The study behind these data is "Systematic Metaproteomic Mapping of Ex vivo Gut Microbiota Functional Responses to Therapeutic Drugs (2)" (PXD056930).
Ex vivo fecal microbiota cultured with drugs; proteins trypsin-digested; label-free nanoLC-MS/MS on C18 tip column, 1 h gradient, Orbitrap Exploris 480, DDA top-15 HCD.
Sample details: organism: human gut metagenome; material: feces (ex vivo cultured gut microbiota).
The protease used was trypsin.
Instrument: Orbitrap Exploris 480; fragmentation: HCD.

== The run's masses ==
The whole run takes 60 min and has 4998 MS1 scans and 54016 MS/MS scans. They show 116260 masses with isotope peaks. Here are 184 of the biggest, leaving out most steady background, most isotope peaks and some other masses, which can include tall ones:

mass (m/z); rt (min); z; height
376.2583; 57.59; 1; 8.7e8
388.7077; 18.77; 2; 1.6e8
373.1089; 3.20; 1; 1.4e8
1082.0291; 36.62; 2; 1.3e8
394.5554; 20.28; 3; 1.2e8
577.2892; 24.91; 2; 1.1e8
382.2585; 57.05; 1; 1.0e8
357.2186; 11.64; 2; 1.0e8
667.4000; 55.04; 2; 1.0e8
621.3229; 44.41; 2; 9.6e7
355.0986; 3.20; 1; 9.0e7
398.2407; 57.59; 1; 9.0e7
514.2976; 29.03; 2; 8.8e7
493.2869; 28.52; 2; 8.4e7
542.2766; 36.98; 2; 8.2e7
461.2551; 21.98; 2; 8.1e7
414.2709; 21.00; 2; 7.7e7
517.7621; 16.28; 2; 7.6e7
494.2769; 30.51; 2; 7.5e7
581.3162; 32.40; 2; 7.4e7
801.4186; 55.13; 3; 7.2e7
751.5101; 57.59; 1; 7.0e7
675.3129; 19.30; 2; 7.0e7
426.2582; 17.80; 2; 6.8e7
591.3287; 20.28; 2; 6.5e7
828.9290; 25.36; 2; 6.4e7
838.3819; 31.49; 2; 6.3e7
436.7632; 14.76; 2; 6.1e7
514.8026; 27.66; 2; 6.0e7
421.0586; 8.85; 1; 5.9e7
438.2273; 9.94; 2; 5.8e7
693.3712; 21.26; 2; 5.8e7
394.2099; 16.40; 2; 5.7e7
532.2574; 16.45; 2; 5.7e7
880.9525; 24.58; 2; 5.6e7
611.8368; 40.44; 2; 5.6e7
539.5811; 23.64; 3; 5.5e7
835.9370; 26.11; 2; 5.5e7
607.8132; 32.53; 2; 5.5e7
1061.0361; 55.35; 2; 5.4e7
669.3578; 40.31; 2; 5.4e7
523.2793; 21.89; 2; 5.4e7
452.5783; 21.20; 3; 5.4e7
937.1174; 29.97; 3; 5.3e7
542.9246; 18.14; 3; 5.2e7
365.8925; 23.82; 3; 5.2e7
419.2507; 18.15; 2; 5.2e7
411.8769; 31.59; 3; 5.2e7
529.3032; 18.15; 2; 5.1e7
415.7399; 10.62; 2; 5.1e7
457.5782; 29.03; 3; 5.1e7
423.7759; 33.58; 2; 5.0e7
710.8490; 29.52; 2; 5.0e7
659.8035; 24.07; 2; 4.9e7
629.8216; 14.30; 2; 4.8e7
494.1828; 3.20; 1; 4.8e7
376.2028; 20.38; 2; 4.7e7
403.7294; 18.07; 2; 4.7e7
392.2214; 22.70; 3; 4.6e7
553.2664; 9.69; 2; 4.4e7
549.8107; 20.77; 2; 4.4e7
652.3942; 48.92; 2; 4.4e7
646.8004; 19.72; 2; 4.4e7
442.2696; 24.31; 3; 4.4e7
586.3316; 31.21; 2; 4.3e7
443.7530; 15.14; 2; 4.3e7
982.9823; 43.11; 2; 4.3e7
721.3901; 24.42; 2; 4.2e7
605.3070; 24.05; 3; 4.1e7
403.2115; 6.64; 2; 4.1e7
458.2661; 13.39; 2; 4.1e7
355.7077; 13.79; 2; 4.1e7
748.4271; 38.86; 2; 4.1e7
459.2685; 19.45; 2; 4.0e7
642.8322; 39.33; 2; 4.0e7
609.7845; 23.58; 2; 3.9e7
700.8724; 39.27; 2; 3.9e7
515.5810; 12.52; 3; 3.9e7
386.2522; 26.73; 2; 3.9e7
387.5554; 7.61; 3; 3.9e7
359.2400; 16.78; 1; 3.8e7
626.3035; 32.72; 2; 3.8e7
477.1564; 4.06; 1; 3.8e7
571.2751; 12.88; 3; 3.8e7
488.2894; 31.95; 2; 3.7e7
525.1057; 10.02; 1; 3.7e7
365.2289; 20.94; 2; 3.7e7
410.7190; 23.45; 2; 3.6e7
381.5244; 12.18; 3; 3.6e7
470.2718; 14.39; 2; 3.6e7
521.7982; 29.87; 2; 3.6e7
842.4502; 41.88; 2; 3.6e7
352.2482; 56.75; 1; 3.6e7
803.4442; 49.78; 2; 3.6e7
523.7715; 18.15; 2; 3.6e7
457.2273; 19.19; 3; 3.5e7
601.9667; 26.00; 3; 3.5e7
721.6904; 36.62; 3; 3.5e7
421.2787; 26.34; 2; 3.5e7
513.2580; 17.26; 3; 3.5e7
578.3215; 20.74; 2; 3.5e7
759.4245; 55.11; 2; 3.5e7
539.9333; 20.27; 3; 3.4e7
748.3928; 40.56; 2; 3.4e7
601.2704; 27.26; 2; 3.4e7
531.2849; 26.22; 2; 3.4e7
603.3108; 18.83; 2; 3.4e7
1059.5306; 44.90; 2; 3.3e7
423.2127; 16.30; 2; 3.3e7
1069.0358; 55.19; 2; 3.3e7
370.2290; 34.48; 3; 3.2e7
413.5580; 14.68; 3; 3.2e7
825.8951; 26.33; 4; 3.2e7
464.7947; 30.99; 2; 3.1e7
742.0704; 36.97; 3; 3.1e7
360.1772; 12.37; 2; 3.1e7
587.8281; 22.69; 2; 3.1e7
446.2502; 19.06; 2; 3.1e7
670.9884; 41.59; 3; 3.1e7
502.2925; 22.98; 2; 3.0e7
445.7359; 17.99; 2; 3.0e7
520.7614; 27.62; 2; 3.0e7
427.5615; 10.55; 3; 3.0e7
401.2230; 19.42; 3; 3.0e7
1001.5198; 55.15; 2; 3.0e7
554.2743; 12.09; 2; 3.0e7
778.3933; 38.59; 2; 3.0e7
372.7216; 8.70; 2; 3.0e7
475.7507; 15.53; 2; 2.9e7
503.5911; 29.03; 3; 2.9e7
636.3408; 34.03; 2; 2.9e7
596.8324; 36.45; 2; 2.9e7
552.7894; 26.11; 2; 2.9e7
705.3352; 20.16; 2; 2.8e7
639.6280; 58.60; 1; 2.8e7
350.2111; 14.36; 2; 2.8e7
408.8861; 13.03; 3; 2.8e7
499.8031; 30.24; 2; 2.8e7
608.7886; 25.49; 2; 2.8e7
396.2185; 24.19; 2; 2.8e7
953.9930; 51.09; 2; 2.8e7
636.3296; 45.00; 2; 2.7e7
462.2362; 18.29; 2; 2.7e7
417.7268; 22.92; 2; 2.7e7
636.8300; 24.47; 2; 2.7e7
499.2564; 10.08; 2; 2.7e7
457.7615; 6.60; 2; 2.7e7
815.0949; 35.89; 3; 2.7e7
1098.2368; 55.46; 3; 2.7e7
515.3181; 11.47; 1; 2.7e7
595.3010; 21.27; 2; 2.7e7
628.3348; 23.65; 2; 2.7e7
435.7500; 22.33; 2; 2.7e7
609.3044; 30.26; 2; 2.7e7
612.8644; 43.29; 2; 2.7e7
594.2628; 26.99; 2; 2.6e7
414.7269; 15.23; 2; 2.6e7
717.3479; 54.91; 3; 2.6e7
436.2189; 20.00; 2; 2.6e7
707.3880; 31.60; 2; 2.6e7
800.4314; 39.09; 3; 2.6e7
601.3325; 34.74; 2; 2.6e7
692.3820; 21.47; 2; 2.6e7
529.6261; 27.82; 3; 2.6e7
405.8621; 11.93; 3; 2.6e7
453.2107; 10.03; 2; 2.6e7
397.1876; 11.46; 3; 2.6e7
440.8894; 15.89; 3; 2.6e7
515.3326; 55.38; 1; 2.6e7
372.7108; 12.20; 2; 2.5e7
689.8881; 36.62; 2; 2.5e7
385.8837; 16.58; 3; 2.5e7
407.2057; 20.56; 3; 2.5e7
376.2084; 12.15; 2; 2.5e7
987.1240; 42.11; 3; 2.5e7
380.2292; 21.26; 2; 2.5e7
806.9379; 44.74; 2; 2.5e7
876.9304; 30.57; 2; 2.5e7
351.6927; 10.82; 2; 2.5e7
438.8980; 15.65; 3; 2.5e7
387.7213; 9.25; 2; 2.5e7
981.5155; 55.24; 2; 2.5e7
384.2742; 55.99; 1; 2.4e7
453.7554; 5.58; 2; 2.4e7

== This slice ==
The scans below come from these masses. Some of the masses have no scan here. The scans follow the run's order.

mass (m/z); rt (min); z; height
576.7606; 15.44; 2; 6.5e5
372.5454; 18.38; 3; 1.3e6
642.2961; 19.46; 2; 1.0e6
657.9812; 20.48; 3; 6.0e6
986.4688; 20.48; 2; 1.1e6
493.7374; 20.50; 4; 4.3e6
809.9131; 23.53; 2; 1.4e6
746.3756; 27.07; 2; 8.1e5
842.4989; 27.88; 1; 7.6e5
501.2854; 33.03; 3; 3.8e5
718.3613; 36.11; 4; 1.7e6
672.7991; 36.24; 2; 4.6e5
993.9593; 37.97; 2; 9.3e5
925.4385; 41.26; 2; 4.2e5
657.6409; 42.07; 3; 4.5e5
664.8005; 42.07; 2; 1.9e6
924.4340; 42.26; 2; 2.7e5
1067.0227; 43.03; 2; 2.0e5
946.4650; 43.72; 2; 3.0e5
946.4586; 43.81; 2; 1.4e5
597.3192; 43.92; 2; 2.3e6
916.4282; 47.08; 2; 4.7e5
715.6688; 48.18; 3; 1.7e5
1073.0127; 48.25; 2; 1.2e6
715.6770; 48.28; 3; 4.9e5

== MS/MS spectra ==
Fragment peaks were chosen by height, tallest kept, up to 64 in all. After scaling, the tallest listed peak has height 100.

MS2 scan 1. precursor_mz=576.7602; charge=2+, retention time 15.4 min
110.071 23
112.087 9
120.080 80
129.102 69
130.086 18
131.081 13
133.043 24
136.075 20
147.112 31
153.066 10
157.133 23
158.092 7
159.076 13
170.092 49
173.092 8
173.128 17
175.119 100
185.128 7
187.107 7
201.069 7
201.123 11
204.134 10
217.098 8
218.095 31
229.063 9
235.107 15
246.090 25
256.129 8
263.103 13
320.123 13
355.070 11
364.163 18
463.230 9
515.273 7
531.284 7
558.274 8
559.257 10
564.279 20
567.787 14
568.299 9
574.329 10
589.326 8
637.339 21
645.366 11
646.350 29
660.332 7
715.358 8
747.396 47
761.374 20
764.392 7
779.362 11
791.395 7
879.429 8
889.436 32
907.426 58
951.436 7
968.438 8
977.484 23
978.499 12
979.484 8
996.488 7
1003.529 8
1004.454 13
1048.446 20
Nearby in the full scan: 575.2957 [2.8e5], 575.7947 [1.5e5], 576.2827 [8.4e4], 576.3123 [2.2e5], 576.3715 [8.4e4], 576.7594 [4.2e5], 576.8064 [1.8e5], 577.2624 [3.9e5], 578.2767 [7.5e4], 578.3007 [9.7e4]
Annotation: y1 = 175.119, y5 = 589.326, y6 = 646.350, y7 = 747.396, y8 = 907.426, b2 = 246.090, y1-NH3 = 158.092, b2-NH3 = 229.063, a2 = 218.095, immonium R-NH3 = 112.087, immonium C(cam) = 133.043
Candidate: NMC(cam)TGSVVER
Est. probability: 0.99

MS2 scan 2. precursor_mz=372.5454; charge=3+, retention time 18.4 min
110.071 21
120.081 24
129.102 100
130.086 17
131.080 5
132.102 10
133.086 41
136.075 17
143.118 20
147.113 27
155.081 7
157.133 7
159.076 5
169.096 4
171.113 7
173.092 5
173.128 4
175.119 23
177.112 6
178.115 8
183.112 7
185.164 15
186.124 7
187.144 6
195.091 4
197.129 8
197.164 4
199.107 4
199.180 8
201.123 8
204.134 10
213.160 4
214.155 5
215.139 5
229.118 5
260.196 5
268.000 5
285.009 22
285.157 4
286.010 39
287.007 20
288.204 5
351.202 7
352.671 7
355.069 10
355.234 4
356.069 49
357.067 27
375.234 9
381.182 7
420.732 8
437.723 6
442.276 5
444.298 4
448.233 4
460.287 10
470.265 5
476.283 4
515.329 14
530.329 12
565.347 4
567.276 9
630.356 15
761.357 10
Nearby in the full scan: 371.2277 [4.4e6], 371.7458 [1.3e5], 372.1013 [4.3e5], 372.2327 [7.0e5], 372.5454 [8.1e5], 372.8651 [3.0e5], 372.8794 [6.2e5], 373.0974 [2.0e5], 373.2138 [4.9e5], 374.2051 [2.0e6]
Annotation: y1 = 147.113, y2 = 204.134, y3 = 351.202, y5 = 567.276, y6²⁺ = 352.671, y7 = 761.357, y7²⁺ = 381.182, y8²⁺ = 437.723, y1-H2O = 129.102, y1-NH3 = 130.086, y2-H2O = 186.124, b8-NH3²⁺ = 448.233, immonium H = 110.071, immonium F = 120.081
Candidate: LKIGHSEFGK
Est. probability: 0.99

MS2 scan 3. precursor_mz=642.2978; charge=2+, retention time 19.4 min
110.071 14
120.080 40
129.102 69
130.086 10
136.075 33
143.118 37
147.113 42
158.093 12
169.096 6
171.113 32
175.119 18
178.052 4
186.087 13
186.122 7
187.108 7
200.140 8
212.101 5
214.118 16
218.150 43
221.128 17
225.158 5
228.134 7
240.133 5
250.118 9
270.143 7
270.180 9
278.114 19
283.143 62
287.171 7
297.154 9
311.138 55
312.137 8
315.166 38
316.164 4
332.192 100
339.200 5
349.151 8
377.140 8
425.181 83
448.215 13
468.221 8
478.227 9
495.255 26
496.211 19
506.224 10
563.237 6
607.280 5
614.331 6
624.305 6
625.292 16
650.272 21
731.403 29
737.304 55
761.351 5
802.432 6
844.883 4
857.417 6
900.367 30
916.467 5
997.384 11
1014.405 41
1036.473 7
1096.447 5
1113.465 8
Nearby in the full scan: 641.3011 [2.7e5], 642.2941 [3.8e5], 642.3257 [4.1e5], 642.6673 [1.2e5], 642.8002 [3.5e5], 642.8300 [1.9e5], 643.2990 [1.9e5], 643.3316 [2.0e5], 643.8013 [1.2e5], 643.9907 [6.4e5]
Annotation: y1 = 175.119, y4 = 448.215, y5 = 563.237, y6 = 650.272, y7 = 737.304, y8 = 900.367, y9 = 1014.405, b2 = 171.113, b3 = 270.180, y1-NH3 = 158.093, y3-NH3 = 316.164, y9-NH3 = 997.384, y10-NH3 = 1096.447, a2 = 143.118, immonium Y = 136.075
Candidate: GLVNYSSDDASR
Est. probability: 0.99

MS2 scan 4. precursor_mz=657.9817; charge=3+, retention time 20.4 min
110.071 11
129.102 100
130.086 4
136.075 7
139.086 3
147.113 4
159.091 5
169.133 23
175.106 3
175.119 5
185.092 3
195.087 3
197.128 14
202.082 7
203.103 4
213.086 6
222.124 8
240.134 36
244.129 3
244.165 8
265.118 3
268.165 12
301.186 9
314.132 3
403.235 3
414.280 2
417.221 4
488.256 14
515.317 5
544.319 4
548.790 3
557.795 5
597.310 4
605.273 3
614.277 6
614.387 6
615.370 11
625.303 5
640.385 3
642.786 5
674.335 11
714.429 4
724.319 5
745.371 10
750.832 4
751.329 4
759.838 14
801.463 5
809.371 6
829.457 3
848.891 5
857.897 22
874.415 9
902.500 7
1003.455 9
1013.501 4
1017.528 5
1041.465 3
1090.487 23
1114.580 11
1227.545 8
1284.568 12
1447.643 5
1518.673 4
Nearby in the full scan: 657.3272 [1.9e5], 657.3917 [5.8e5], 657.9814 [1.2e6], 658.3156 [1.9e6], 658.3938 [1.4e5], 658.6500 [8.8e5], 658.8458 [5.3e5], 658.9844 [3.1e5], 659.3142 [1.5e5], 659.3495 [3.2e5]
Annotation: y1 = 175.119, y3 = 417.221, y4 = 488.256, y5 = 674.335, y6 = 745.371, y7 = 874.415, y8 = 1003.455, y9 = 1090.487, y11 = 1284.568, y11²⁺ = 642.786, y12 = 1447.643, y12²⁺ = 724.319, y13 = 1518.673, y13²⁺ = 759.838, y14²⁺ = 809.371, y15²⁺ = 857.897, y13-H2O²⁺ = 750.832, y13-NH3²⁺ = 751.329, y15-H2O²⁺ = 848.891, b2-H2O = 240.134, b11-H2O²⁺ = 605.273, internal-PV-CO = 169.133, internal-GH = 195.087, internal-PV = 197.128, internal-PVA = 268.165, internal-PVAYGH = 625.303, immonium H = 110.071, immonium Y = 136.075, immonium W = 159.091
Candidate: EKPVAYGHSEEAWAQNR
Est. probability: 0.99
Likely also present: TTPDTSVAAIQGR/2 at m/z 658.84, with b2 = 203.103, y5 = 544.319, y9 = 902.500, y10 = 1017.528, y11 = 1114.580

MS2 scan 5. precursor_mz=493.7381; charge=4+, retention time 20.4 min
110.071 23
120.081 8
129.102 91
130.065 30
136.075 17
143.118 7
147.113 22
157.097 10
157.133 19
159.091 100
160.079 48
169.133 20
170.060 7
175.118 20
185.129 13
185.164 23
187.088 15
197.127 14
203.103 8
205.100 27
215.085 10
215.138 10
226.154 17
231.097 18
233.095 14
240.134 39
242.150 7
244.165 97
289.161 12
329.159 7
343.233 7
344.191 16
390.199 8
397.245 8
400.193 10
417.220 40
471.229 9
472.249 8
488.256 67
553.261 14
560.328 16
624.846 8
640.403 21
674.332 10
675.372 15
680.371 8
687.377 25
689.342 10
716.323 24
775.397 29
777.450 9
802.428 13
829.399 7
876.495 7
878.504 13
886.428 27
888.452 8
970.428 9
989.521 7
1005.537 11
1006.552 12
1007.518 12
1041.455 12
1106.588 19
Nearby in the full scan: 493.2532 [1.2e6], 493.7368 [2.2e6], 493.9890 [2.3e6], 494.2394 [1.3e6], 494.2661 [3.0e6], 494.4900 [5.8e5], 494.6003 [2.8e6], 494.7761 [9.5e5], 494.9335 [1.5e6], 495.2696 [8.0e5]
Same neutral mass as scan 4, at another charge and at about the same time. The peaks in common include scan 4's y1, y3, y4 and y5.
Annotation: y1 = 175.118, y2 = 289.161, y3 = 417.220, y4 = 488.256, y5 = 674.332, y3-NH3 = 400.193, y4-NH3 = 471.229, y5-NH3²⁺ = 329.159, b2-H2O = 240.134, immonium H = 110.071, immonium Y = 136.075, immonium W = 159.091
Candidate: EKPVAYGHSEEAWAQNR
Est. probability: 0.90
Likely also present: VGIYYNEK/2 at m/z 493.25, with y1 = 147.113, b2 = 157.097, y3 = 390.199, y4 = 553.261, y5 = 716.323, y7 = 886.428

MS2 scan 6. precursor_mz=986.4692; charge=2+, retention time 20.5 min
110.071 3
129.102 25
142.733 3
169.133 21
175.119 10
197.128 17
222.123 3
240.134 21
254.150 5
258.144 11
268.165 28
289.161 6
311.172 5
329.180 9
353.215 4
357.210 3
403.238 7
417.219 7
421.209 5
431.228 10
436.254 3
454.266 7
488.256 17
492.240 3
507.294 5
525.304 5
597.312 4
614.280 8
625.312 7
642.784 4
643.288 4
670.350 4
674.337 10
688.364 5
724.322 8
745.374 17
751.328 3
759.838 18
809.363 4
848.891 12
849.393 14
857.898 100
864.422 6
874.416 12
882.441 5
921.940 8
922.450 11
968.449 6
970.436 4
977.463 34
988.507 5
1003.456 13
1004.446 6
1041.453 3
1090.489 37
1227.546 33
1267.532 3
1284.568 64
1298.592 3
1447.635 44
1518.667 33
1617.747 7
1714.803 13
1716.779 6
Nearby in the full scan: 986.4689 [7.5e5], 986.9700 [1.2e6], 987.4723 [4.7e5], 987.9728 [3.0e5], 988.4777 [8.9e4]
The same neutral mass as scan 5, at another charge and at about the same time. Recurring here: that scan's y1, y2, y3, y4 and y5.
Annotation: y1 = 175.119, y2 = 289.161, y3 = 417.219, y4 = 488.256, y5 = 674.337, y7 = 874.416, y8 = 1003.456, y9 = 1090.489, y11 = 1284.568, y11²⁺ = 642.784, y12 = 1447.635, y12²⁺ = 724.322, y13 = 1518.667, y13²⁺ = 759.838, y14 = 1617.747, y14²⁺ = 809.363, y15 = 1714.803, y15²⁺ = 857.898, y16²⁺ = 921.940, b2 = 258.144, b4 = 454.266, b5 = 525.304, b6 = 688.364, b7 = 745.374, b8 = 882.441, b11 = 1227.546, b11²⁺ = 614.280, b12 = 1298.592, y11-NH3 = 1267.532, y13-NH3²⁺ = 751.328, y15-H2O²⁺ = 848.891, y15-NH3²⁺ = 849.393, b2-H2O = 240.134, b4-H2O = 436.254, b5-H2O = 507.294, b6-H2O = 670.350, b8-H2O = 864.422, prec-H2O²⁺ = 977.463, internal-PV-CO = 169.133, internal-PV = 197.128, internal-PVA = 268.165, internal-PVAY = 431.228, internal-PVAYGH = 625.312, immonium H = 110.071, y11²⁺ 13C = 643.288
Candidate: EKPVAYGHSEEAWAQNR
Est. probability: 0.99

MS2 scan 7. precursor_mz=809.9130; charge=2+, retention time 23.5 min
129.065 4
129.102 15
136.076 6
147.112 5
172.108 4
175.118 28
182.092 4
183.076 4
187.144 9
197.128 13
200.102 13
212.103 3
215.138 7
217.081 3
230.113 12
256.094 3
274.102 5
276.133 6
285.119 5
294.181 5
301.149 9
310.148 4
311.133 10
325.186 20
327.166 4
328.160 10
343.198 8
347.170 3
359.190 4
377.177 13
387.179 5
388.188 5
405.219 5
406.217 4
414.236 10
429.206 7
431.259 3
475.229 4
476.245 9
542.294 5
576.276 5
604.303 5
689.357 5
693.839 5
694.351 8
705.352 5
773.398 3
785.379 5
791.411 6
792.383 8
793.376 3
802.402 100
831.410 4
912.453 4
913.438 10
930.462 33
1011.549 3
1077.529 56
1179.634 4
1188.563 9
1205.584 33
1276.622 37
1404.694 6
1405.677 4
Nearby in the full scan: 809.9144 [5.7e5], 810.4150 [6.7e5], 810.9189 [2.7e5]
Annotation: y1 = 175.118, y3 = 377.177, y4 = 476.245, y5 = 604.303, y6 = 705.352, y7 = 802.402, y8 = 930.462, y9 = 1077.529, y10 = 1205.584, y11 = 1276.622, y12 = 1404.694, b2 = 215.138, b3 = 343.198, b4 = 414.236, b5 = 542.294, b6 = 689.357, y7-NH3 = 785.379, y8-H2O = 912.453, y8-NH3 = 913.438, y10-NH3 = 1188.563, y12-H2O²⁺ = 693.839, b2-H2O = 197.128, b3-H2O = 325.186, a2 = 187.144, internal-QA-CO = 172.108, internal-QA = 200.102, internal-TQ-H2O = 212.103, internal-TQ = 230.113, internal-QF = 276.133, internal-TQA = 301.149, internal-QPT = 327.166, internal-QAQ = 328.160, internal-AQF = 347.170, internal-TQAQ = 429.206, internal-QAQF = 475.229
Candidate: ITQAQFQPTQVSDR
Est. probability: 0.99

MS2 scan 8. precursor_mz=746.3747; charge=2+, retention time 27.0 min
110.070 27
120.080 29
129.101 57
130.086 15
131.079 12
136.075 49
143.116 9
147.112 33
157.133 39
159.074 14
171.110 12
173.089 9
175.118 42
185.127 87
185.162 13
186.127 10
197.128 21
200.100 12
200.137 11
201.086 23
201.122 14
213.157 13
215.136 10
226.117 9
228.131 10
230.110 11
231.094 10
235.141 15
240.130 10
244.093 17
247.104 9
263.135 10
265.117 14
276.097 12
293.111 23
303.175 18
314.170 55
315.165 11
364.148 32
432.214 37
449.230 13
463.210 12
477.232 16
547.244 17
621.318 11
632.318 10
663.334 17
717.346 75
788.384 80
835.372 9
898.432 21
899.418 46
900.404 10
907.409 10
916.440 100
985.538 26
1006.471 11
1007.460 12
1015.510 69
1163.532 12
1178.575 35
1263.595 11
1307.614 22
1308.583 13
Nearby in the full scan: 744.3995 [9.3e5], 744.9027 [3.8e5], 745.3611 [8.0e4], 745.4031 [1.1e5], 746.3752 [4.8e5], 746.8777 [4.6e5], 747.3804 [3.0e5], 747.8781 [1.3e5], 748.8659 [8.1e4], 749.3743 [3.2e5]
Annotation: y1 = 175.118, y3 = 303.175, y4 = 432.214, y5 = 547.244, y7 = 717.346, y8 = 788.384, y9 = 916.440, y10 = 1015.510, y11 = 1178.575, y12 = 1307.614, b2 = 185.127, b3 = 314.170, b4 = 477.232, y9-H2O = 898.432, y9-NH3 = 899.418, a2 = 157.133, internal-GI-CO = 143.116, internal-GI = 171.110, internal-QA = 200.100, internal-VQ-CO = 200.137, internal-AE = 201.086, internal-VQ = 228.131, internal-YV-CO = 235.141, internal-YV = 263.135, internal-EY-CO = 265.117, internal-EY = 293.111, internal-AEY = 364.148, immonium Y = 136.075
Candidate: IAEYVQAGIDEGAR
Est. probability: 0.99

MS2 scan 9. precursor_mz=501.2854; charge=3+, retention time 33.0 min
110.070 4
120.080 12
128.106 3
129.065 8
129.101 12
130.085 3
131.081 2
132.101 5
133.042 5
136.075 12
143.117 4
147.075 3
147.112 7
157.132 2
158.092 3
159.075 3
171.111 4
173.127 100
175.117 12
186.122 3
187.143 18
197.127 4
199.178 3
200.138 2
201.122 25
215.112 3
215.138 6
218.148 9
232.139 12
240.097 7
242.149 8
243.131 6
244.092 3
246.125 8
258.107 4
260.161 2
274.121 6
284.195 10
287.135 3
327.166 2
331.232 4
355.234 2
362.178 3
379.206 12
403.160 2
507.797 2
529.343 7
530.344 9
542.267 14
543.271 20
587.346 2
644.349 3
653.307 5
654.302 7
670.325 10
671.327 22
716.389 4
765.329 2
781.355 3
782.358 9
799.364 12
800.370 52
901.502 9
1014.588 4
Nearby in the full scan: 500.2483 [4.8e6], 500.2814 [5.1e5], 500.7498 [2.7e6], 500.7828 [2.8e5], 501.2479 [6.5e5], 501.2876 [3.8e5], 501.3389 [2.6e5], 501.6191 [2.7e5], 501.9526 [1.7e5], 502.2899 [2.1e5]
Annotation: y1 = 175.117, y5 = 587.346, y6 = 716.389, y8 = 901.502, y9 = 1014.588, y9²⁺ = 507.797, y11²⁺ = 644.349, b2 = 215.138, y1-NH3 = 158.092, b2-H2O = 197.127, a2 = 187.143, immonium C(cam) = 133.042
Candidate: TLC(cam)LIGKEEVLAR
Est. probability: 0.90

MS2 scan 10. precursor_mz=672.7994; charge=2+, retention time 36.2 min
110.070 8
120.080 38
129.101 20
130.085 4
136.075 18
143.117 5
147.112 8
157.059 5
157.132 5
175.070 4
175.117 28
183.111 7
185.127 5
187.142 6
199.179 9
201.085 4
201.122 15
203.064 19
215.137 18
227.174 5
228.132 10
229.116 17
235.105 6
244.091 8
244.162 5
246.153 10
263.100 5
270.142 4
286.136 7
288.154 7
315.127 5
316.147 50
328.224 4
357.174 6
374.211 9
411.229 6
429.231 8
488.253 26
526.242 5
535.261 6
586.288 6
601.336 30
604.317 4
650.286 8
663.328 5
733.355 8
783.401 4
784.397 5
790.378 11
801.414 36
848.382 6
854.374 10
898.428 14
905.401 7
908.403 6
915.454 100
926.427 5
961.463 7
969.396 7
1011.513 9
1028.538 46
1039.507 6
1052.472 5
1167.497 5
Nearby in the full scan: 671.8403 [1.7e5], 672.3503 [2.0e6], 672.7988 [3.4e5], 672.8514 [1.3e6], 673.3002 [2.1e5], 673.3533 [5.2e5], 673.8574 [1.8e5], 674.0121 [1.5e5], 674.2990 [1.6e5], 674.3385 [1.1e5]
Annotation: y1 = 175.117, y2 = 246.153, y5 = 535.261, y6 = 650.286, y8 = 854.374, y9 = 969.396, b2 = 229.116, y6-CH4SO = 586.288, y7-CH4SO = 733.355, y8-CH4SO = 790.378, y9-CH4SO = 905.401, y10-CH4SO = 1052.472, y11-CH4SO = 1167.497, a2 = 201.122, immonium F = 120.080
Candidate: IDFDGFDAAM(ox)AR
Est. probability: 0.99

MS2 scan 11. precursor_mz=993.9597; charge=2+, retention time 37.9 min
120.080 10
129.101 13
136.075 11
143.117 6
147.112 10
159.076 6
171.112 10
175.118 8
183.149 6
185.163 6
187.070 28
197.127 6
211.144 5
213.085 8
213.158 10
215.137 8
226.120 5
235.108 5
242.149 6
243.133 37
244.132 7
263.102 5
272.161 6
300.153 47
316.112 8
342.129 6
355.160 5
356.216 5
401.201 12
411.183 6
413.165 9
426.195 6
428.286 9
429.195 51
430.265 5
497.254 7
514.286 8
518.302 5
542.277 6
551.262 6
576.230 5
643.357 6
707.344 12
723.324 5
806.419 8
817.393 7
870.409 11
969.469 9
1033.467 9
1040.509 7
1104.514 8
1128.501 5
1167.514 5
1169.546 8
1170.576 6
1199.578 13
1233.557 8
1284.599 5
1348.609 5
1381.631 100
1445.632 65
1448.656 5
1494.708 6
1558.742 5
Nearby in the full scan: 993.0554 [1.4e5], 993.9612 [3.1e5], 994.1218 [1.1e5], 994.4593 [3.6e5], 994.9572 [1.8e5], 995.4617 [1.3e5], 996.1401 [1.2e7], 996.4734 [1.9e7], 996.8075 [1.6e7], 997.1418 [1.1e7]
Annotation: y1 = 175.118, y4 = 551.262, y6 = 707.344, y7 = 870.409, y8 = 1033.467, y9 = 1104.514, y10 = 1233.557, y11 = 1348.609, y12 = 1445.632, y12²⁺ = 723.324, y13 = 1558.742, b2 = 187.070, b3 = 300.153, b4 = 429.195, b5 = 542.277, y8-CH4SO = 969.469, y9-CH4SO = 1040.509, y10-CH4SO = 1169.546, y12-CH4SO = 1381.631, y13-CH4SO = 1494.708, b4-H2O = 411.183, a2 = 159.076, a3 = 272.161, a4 = 401.201, a5 = 514.286, internal-IP-CO = 183.149, internal-IP = 211.144, internal-PD = 213.085, internal-EL-CO = 215.137, internal-AY = 235.108, internal-EL = 243.133, internal-DEA = 316.112, internal-PDE = 342.129, internal-LEI = 356.216, internal-PDEA = 413.165, internal-PDEAY = 576.230, immonium Y = 136.075
Candidate: GELEIPDEAYYGVQTM(ox)R
Est. probability: 0.99

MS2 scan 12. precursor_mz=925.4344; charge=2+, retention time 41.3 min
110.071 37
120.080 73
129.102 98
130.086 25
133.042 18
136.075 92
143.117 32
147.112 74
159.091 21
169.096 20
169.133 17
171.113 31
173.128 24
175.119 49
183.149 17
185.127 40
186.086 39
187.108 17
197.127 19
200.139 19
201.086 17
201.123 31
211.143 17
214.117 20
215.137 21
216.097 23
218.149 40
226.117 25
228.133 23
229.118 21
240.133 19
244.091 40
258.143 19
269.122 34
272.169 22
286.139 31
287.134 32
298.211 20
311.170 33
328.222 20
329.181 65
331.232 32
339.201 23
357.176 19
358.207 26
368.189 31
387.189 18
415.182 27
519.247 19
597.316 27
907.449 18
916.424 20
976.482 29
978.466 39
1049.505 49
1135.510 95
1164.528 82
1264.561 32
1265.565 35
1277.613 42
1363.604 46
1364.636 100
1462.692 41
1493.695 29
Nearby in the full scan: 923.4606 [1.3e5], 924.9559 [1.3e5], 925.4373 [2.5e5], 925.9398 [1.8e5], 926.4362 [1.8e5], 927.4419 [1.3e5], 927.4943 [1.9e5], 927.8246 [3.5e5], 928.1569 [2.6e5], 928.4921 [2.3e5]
Annotation: y1 = 147.112, y2 = 218.149, y3 = 331.232, y8 = 978.466, y9 = 1049.505, y10 = 1164.528, y11 = 1277.613, y12 = 1364.636, y13 = 1493.695, b3 = 244.091, b4 = 357.176, y1-H2O = 129.102, y1-NH3 = 130.086, y2-H2O = 200.139, y2-NH3 = 201.123, a3 = 216.097, a4 = 329.181, prec-H2O²⁺ = 916.424, internal-N(deam)GL = 286.139, internal-LLA = 298.211, internal-N(deam)GLE = 415.182, immonium C(cam) = 133.042
Candidate: AN(deam)GLESLDAC(cam)NEMLLAK
Est. probability: 0.75

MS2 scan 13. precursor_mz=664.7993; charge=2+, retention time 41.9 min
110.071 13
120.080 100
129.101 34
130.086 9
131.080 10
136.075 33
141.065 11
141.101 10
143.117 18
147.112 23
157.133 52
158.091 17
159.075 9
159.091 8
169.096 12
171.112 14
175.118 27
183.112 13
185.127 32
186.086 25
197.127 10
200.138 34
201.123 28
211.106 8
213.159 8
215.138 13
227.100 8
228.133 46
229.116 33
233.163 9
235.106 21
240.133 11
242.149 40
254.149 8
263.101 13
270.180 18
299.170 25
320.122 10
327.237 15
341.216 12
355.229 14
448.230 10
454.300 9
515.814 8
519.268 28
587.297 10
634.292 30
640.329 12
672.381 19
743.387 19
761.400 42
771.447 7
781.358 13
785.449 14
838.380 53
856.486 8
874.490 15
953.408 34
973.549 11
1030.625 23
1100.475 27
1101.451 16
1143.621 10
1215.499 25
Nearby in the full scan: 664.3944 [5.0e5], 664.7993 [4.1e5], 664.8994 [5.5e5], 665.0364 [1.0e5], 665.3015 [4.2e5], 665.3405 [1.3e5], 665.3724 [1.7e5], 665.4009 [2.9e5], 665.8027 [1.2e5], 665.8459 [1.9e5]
Against scan 10, the neutral mass is about 16.00 Da lighter. The peaks in common include scan 10's b2 and y1. Shifted by that mass: that scan's y5 to 519.268, y6 to 634.292, y8 to 838.380, y9 to 953.408.
Annotation: y1 = 175.118, y4 = 448.230, y5 = 519.268, y6 = 634.292, y7 = 781.358, y8 = 838.380, y9 = 953.408, y10 = 1100.475, y11 = 1215.499, b2 = 229.116, y1-NH3 = 158.091, b2-H2O = 211.106, a2 = 201.123, internal-FDG = 320.122, immonium F = 120.080
Candidate: IDFDGFDAAMAR
Est. probability: 0.99

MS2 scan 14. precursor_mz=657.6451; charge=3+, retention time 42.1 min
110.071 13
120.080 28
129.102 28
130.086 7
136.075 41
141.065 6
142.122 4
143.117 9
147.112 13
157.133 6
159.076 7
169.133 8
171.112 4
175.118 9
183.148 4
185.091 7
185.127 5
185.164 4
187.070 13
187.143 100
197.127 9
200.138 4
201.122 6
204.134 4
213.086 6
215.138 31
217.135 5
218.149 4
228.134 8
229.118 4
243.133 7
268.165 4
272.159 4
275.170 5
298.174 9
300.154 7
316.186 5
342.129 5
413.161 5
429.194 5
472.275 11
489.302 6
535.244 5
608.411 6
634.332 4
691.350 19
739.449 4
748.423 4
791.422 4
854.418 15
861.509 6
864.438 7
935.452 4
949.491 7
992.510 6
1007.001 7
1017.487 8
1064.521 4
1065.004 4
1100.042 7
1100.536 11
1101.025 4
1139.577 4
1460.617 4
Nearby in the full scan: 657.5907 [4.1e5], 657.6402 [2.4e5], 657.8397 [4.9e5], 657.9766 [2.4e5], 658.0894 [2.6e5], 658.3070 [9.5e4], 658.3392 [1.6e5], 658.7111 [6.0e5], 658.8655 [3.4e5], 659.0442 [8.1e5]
Relative to scan 11, the neutral mass is about 15.99 Da lighter. Shared peaks include scan 11's b2, b3, b4 and y1. Shifted by that mass: scan 11's y6 to 691.350, y7 to 854.418, y8 to 1017.487.
Annotation: y1 = 175.118, y5 = 634.332, y6 = 691.350, y7 = 854.418, y8 = 1017.487, b2 = 187.070, b3 = 300.154, b4 = 429.194, a2 = 159.076, a3 = 272.159, internal-PDE = 342.129, immonium Y = 136.075
Candidate: GELEIPDEAYYGVQTMR
Est. probability: 0.99

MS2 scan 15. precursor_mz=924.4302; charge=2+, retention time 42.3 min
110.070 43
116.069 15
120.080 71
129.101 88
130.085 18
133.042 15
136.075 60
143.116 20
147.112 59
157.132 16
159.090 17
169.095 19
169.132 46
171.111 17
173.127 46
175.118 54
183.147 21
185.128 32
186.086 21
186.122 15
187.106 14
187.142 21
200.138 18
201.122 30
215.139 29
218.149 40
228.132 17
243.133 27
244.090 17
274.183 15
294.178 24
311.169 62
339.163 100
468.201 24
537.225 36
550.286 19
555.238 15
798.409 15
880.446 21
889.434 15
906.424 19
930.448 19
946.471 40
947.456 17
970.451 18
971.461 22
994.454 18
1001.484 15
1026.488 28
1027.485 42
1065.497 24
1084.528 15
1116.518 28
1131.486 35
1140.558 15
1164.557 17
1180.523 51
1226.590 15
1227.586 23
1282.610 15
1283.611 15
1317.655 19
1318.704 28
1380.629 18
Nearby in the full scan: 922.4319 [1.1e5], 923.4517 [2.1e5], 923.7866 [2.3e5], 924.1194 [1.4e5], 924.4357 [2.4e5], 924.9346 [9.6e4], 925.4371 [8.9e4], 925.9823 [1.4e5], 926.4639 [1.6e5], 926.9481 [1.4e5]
Annotation: y1 = 147.112, y2 = 218.149, y8 = 994.454, y9 = 1065.497, y10 = 1180.523, y12 = 1380.629, b4 = 339.163, b5 = 468.201, b6 = 555.238, y1-H2O = 129.101, y1-NH3 = 130.085, y2-H2O = 200.138, y2-NH3 = 201.122, y10-CH4SO = 1116.518, b6-H2O = 537.225, a4 = 311.169, immonium C(cam) = 133.042
Candidate: AN(-nh3)GLESLDAC(cam)NEM(ox)LLAK
Est. probability: 0.50

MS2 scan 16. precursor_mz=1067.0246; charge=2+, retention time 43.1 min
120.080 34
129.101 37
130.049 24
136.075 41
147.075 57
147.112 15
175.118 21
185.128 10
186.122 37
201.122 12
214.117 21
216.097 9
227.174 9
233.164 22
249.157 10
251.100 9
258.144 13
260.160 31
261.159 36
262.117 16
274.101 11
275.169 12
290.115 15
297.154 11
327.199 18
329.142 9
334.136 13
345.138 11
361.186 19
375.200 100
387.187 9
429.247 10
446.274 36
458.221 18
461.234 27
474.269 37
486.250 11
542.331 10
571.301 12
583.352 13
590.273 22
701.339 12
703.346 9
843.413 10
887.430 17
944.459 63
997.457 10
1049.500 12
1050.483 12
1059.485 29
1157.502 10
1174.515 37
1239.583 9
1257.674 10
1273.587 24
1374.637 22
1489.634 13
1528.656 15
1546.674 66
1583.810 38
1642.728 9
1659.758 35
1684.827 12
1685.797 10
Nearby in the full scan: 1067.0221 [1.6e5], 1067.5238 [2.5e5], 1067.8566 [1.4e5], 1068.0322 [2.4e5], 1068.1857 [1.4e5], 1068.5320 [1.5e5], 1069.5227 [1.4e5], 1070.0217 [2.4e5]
Annotation: y1 = 147.112, y2 = 275.169, y4 = 461.234, y5 = 590.273, y8 = 887.430, y9 = 944.459, y10 = 1059.485, y11 = 1174.515, y12 = 1273.587, y13 = 1374.637, y15 = 1546.674, y16 = 1659.758, b2 = 261.159, b3 = 375.200, b4 = 474.269, y1-H2O = 129.101, y2-NH3 = 258.144, y3-NH3 = 387.187, y11-NH3 = 1157.502, y15-H2O = 1528.656, y16-NH3 = 1642.728, b8-NH3 = 843.413, a2 = 233.164, a4 = 446.274, internal-NV-CO = 186.122, internal-TV = 201.122, internal-NV = 214.117, internal-FN = 262.117, internal-GDT = 274.101, internal-NVL = 327.199, internal-FNV = 361.186, immonium F = 120.080
Candidate: LFNVLGDTVDDGPSLEGEQK
Est. probability: 0.99

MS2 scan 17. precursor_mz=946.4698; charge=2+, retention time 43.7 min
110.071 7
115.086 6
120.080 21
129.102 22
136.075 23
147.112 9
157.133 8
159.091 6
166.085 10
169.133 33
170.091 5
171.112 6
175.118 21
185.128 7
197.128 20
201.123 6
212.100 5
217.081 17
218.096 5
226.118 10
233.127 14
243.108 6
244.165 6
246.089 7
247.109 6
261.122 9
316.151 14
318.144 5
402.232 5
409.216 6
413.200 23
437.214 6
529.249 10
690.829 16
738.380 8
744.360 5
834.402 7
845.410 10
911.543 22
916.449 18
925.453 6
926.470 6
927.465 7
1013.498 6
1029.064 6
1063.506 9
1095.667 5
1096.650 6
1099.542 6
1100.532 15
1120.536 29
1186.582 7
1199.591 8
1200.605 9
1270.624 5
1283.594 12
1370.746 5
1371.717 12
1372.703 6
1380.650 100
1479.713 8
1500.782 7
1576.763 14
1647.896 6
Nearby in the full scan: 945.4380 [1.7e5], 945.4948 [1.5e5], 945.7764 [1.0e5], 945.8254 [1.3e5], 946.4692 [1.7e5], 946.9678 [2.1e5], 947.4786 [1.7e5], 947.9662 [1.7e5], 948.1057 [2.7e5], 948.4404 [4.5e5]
Annotation: y1 = 175.118, y3 = 409.216, y6 = 744.360, y7 = 845.410, y8 = 916.449, y9 = 1063.506, y10 = 1120.536, y11 = 1283.594, y12 = 1380.650, y12²⁺ = 690.829, y13 = 1479.713, y14 = 1576.763, b2 = 217.081, b3 = 316.151, b4 = 413.200, internal-VP-CO = 169.133, internal-VP = 197.128, internal-PY-CO = 233.127, internal-PY = 261.122, internal-PYG = 318.144, immonium F = 120.080, immonium Y = 136.075
Candidate: TDVPVPYGFATTAYAYR
Est. probability: 0.99

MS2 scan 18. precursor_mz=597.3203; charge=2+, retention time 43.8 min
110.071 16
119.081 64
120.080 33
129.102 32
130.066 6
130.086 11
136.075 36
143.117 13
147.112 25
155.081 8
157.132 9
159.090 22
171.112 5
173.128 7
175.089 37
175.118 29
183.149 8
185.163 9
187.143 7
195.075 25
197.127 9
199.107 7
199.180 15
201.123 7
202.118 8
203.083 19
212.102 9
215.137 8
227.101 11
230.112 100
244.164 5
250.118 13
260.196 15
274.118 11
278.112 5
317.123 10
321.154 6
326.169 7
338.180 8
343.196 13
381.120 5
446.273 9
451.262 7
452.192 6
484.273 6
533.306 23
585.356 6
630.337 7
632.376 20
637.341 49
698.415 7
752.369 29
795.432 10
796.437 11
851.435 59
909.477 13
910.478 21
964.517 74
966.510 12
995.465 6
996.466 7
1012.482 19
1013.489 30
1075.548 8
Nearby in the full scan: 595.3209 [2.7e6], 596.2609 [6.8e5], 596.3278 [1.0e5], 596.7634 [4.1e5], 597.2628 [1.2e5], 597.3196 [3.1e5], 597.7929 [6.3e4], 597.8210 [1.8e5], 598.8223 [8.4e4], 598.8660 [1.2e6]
Annotation: y1 = 175.118, y2 = 338.180, y3 = 451.262, y4 = 637.341, y5 = 752.369, y6 = 851.435, y7 = 964.517, b2 = 230.112, b3 = 343.196, y2-NH3 = 321.154, y8-NH3 = 1075.548, b2-H2O = 212.102, b3-NH3 = 326.169, a2 = 202.118, immonium Y = 136.075, immonium W = 159.090
Candidate: TQIVDWLYR
Est. probability: 0.99

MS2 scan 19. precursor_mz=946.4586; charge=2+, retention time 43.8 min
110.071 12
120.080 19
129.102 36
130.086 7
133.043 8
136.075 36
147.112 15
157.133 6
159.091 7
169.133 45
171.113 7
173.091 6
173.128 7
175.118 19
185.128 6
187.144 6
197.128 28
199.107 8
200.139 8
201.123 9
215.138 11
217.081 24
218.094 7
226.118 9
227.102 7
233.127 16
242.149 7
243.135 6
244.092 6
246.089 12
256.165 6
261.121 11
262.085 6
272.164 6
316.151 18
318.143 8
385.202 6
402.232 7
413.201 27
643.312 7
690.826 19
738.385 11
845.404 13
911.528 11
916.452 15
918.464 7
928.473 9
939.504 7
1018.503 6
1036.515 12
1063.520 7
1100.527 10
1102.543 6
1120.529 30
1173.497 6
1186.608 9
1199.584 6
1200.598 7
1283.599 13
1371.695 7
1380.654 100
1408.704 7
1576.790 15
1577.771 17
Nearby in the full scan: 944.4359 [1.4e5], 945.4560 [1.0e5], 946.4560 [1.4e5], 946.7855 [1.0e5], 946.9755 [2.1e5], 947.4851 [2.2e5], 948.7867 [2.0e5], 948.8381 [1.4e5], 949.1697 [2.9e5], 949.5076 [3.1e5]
Same precursor as scan 17 and at about the same time. The peaks in common include scan 17's y7, y8, y9, y10, y11, y12, y12²⁺ and y14.
Annotation: y1 = 175.118, y5 = 643.312, y7 = 845.404, y8 = 916.452, y9 = 1063.520, y10 = 1120.529, y11 = 1283.599, y12 = 1380.654, y12²⁺ = 690.826, y14 = 1576.790, b2 = 217.081, b3 = 316.151, b4 = 413.201, y10-H2O = 1102.543, internal-VP-CO = 169.133, internal-AT = 173.091, internal-VP = 197.128, internal-PY-CO = 233.127, internal-PY = 261.121, internal-PYG = 318.143, immonium F = 120.080, immonium Y = 136.075
Candidate: TDVPVPYGFATTAYAYR
Est. probability: 0.90

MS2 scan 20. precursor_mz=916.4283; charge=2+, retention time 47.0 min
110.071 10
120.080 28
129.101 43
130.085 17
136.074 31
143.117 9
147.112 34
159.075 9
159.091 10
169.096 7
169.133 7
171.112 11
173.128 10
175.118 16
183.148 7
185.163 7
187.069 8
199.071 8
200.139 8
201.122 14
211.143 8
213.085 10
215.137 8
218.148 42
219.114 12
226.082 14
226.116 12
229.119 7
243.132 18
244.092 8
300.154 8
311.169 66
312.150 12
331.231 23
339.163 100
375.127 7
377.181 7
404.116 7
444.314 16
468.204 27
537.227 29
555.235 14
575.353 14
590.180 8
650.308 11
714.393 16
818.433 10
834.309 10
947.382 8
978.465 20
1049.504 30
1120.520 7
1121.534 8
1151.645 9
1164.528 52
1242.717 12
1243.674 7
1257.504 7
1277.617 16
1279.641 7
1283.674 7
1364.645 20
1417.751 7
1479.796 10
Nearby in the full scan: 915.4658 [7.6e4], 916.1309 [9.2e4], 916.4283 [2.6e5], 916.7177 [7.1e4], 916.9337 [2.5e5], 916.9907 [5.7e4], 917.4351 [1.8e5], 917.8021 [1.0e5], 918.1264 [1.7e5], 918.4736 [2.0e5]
Annotation: y1 = 147.112, y2 = 218.148, y3 = 331.231, y4 = 444.314, y5 = 575.353, y7 = 818.433, y8 = 978.465, y9 = 1049.504, y10 = 1164.528, y11 = 1277.617, y12 = 1364.645, b3 = 226.082, b4 = 339.163, b5 = 468.204, b6 = 555.235, b12 = 1257.504, y1-H2O = 129.101, y1-NH3 = 130.085, y2-H2O = 200.139, y2-NH3 = 201.122, b6-H2O = 537.227, b7-H2O = 650.308, a4 = 311.169, internal-GL-CO = 143.117, internal-DA-CO = 159.075, internal-GL = 171.112, internal-DA = 187.069, internal-LE-CO = 215.137, internal-LD = 229.119, internal-LE = 243.132, internal-NE = 244.092, internal-GLE = 300.154
Candidate: AN(-nh3)GLESLDAC(cam)NEMLLAK
Est. probability: 0.70

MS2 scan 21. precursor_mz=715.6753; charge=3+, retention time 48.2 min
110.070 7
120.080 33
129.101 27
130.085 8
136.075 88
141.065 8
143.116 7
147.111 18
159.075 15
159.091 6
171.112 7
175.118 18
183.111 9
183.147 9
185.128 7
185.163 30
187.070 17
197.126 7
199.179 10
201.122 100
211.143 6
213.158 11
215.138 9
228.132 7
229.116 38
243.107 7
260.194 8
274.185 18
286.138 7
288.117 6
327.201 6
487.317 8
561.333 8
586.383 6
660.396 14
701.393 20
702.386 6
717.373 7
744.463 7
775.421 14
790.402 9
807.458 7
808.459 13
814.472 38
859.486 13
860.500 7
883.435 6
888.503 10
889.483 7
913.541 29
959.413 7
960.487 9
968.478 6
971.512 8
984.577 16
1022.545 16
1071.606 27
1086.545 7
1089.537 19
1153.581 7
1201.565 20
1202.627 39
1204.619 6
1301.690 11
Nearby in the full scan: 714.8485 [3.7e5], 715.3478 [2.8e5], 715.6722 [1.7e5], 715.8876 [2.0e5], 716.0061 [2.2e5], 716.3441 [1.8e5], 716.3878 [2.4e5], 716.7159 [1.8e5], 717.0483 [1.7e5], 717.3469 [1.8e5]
Annotation: y1 = 147.111, y2 = 260.194, y4 = 487.317, y5 = 586.383, y7 = 744.463, y8 = 859.486, y9 = 1022.545, y10 = 1153.581, b2 = 187.070, b3 = 288.117, y1-H2O = 129.101, y1-NH3 = 130.085, a2 = 159.075, immonium Y = 136.075
Candidate: GETGEINQYMYDSAVNIIK
Est. probability: 0.99
Likely also present: LVNAYGEVVIEAVSKGEDVR/3 at m/z 716.38, with y1 = 175.118, b2 = 213.158, y2 = 274.185, b3 = 327.201, y7 = 790.402, y10 = 1089.537, y11 = 1202.627, y12 = 1301.690

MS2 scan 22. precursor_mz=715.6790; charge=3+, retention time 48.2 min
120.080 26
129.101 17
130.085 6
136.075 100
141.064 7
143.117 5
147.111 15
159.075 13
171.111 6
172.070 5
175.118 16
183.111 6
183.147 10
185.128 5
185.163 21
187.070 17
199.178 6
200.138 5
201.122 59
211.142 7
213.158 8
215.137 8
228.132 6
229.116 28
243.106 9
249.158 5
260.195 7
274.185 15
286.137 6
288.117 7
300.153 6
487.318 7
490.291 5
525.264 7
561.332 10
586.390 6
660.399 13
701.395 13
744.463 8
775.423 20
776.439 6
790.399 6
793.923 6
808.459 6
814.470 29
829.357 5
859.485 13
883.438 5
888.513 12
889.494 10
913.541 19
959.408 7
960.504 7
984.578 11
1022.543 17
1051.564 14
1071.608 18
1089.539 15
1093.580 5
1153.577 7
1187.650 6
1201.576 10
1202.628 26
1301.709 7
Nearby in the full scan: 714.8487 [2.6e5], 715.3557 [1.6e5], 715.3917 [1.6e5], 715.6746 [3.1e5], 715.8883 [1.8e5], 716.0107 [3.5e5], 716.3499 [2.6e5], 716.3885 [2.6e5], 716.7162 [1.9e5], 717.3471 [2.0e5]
Same precursor as scan 21 and at about the same time. The peaks in common include scan 21's y1, y2, y4, y5, y7, y8, y9 and y10.
Annotation: y1 = 147.111, y2 = 260.195, y4 = 487.318, y5 = 586.390, y7 = 744.463, y8 = 859.485, y9 = 1022.543, y10 = 1153.577, b2 = 187.070, b3 = 288.117, b8 = 829.357, y1-H2O = 129.101, y1-NH3 = 130.085, a2 = 159.075, internal-GEI = 300.153, immonium Y = 136.075
Candidate: GETGEINQYMYDSAVNIIK
Est. probability: 0.99
Likely also present: LVNAYGEVVIEAVSKGEDVR/3 at m/z 716.38, with y1 = 175.118, b2 = 213.158, y2 = 274.185, y7 = 790.399, y9 = 960.504, y10 = 1089.539, y11 = 1202.628

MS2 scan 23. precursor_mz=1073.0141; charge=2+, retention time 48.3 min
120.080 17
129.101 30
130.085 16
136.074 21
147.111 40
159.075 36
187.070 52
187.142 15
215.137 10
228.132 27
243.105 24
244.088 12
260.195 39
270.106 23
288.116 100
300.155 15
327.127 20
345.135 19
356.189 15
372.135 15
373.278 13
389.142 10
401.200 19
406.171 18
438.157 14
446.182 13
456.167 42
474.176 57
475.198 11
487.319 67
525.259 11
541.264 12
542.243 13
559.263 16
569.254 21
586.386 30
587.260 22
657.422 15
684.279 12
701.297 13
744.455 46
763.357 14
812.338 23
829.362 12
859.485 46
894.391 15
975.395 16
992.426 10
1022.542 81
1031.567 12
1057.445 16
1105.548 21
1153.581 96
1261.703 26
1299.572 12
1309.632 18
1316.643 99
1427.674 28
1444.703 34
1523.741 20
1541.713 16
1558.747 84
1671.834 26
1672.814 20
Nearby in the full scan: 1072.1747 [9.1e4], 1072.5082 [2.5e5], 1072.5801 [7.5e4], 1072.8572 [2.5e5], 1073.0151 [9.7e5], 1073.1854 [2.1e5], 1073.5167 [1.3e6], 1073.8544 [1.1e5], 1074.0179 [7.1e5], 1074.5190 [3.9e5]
The same neutral mass as scan 22, at another charge and at about the same time. The peaks in common include that scan's y1, y2, y4, y5, y7, y8, y9 and y10.
Annotation: y1 = 147.111, y2 = 260.195, y3 = 373.278, y4 = 487.319, y5 = 586.386, y6 = 657.422, y7 = 744.455, y8 = 859.485, y9 = 1022.542, y10 = 1153.581, y11 = 1316.643, y12 = 1444.703, y13 = 1558.747, y14 = 1671.834, b2 = 187.070, b3 = 288.116, b4 = 345.135, b5 = 474.176, b6 = 587.260, b7 = 701.297, b8 = 829.362, b9 = 992.426, y1-H2O = 129.101, y1-NH3 = 130.085, y12-NH3 = 1427.674, y13-NH3 = 1541.713, b3-H2O = 270.106, b4-H2O = 327.127, b5-H2O = 456.167, b6-H2O = 569.254, b7-NH3 = 684.279, b8-NH3 = 812.338, b9-NH3 = 975.395, a2 = 159.075, a5 = 446.182, a6 = 559.263, internal-IN = 228.132, internal-NQ = 243.105, internal-GEI = 300.155, internal-INQ = 356.189, internal-TGEI = 401.200, internal-NQY = 406.171, immonium Y = 136.074
Candidate: GETGEINQYMYDSAVNIIK
Est. probability: 0.99

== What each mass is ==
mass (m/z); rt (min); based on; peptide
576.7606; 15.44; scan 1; NMC(cam)TGSVVER
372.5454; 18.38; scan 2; LKIGHSEFGK
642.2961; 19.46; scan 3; GLVNYSSDDASR
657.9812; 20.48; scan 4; EKPVAYGHSEEAWAQNR
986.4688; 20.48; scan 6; EKPVAYGHSEEAWAQNR
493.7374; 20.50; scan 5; EKPVAYGHSEEAWAQNR
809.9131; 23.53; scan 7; ITQAQFQPTQVSDR
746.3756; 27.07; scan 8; IAEYVQAGIDEGAR
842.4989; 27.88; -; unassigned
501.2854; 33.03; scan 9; TLC(cam)LIGKEEVLAR
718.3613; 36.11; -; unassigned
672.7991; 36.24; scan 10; IDFDGFDAAM(ox)AR
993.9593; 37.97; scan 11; GELEIPDEAYYGVQTM(ox)R
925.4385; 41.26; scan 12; AN(deam)GLESLDAC(cam)NEMLLAK (uncertain)
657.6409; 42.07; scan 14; GELEIPDEAYYGVQTMR
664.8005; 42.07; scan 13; IDFDGFDAAMAR
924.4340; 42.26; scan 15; AN(-nh3)GLESLDAC(cam)NEM(ox)LLAK (only a guess)
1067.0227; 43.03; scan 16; LFNVLGDTVDDGPSLEGEQK
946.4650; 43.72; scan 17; TDVPVPYGFATTAYAYR
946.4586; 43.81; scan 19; TDVPVPYGFATTAYAYR
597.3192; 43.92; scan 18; TQIVDWLYR
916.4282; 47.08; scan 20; AN(-nh3)GLESLDAC(cam)NEMLLAK (uncertain)
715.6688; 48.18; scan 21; GETGEINQYMYDSAVNIIK
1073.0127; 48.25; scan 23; GETGEINQYMYDSAVNIIK
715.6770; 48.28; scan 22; GETGEINQYMYDSAVNIIK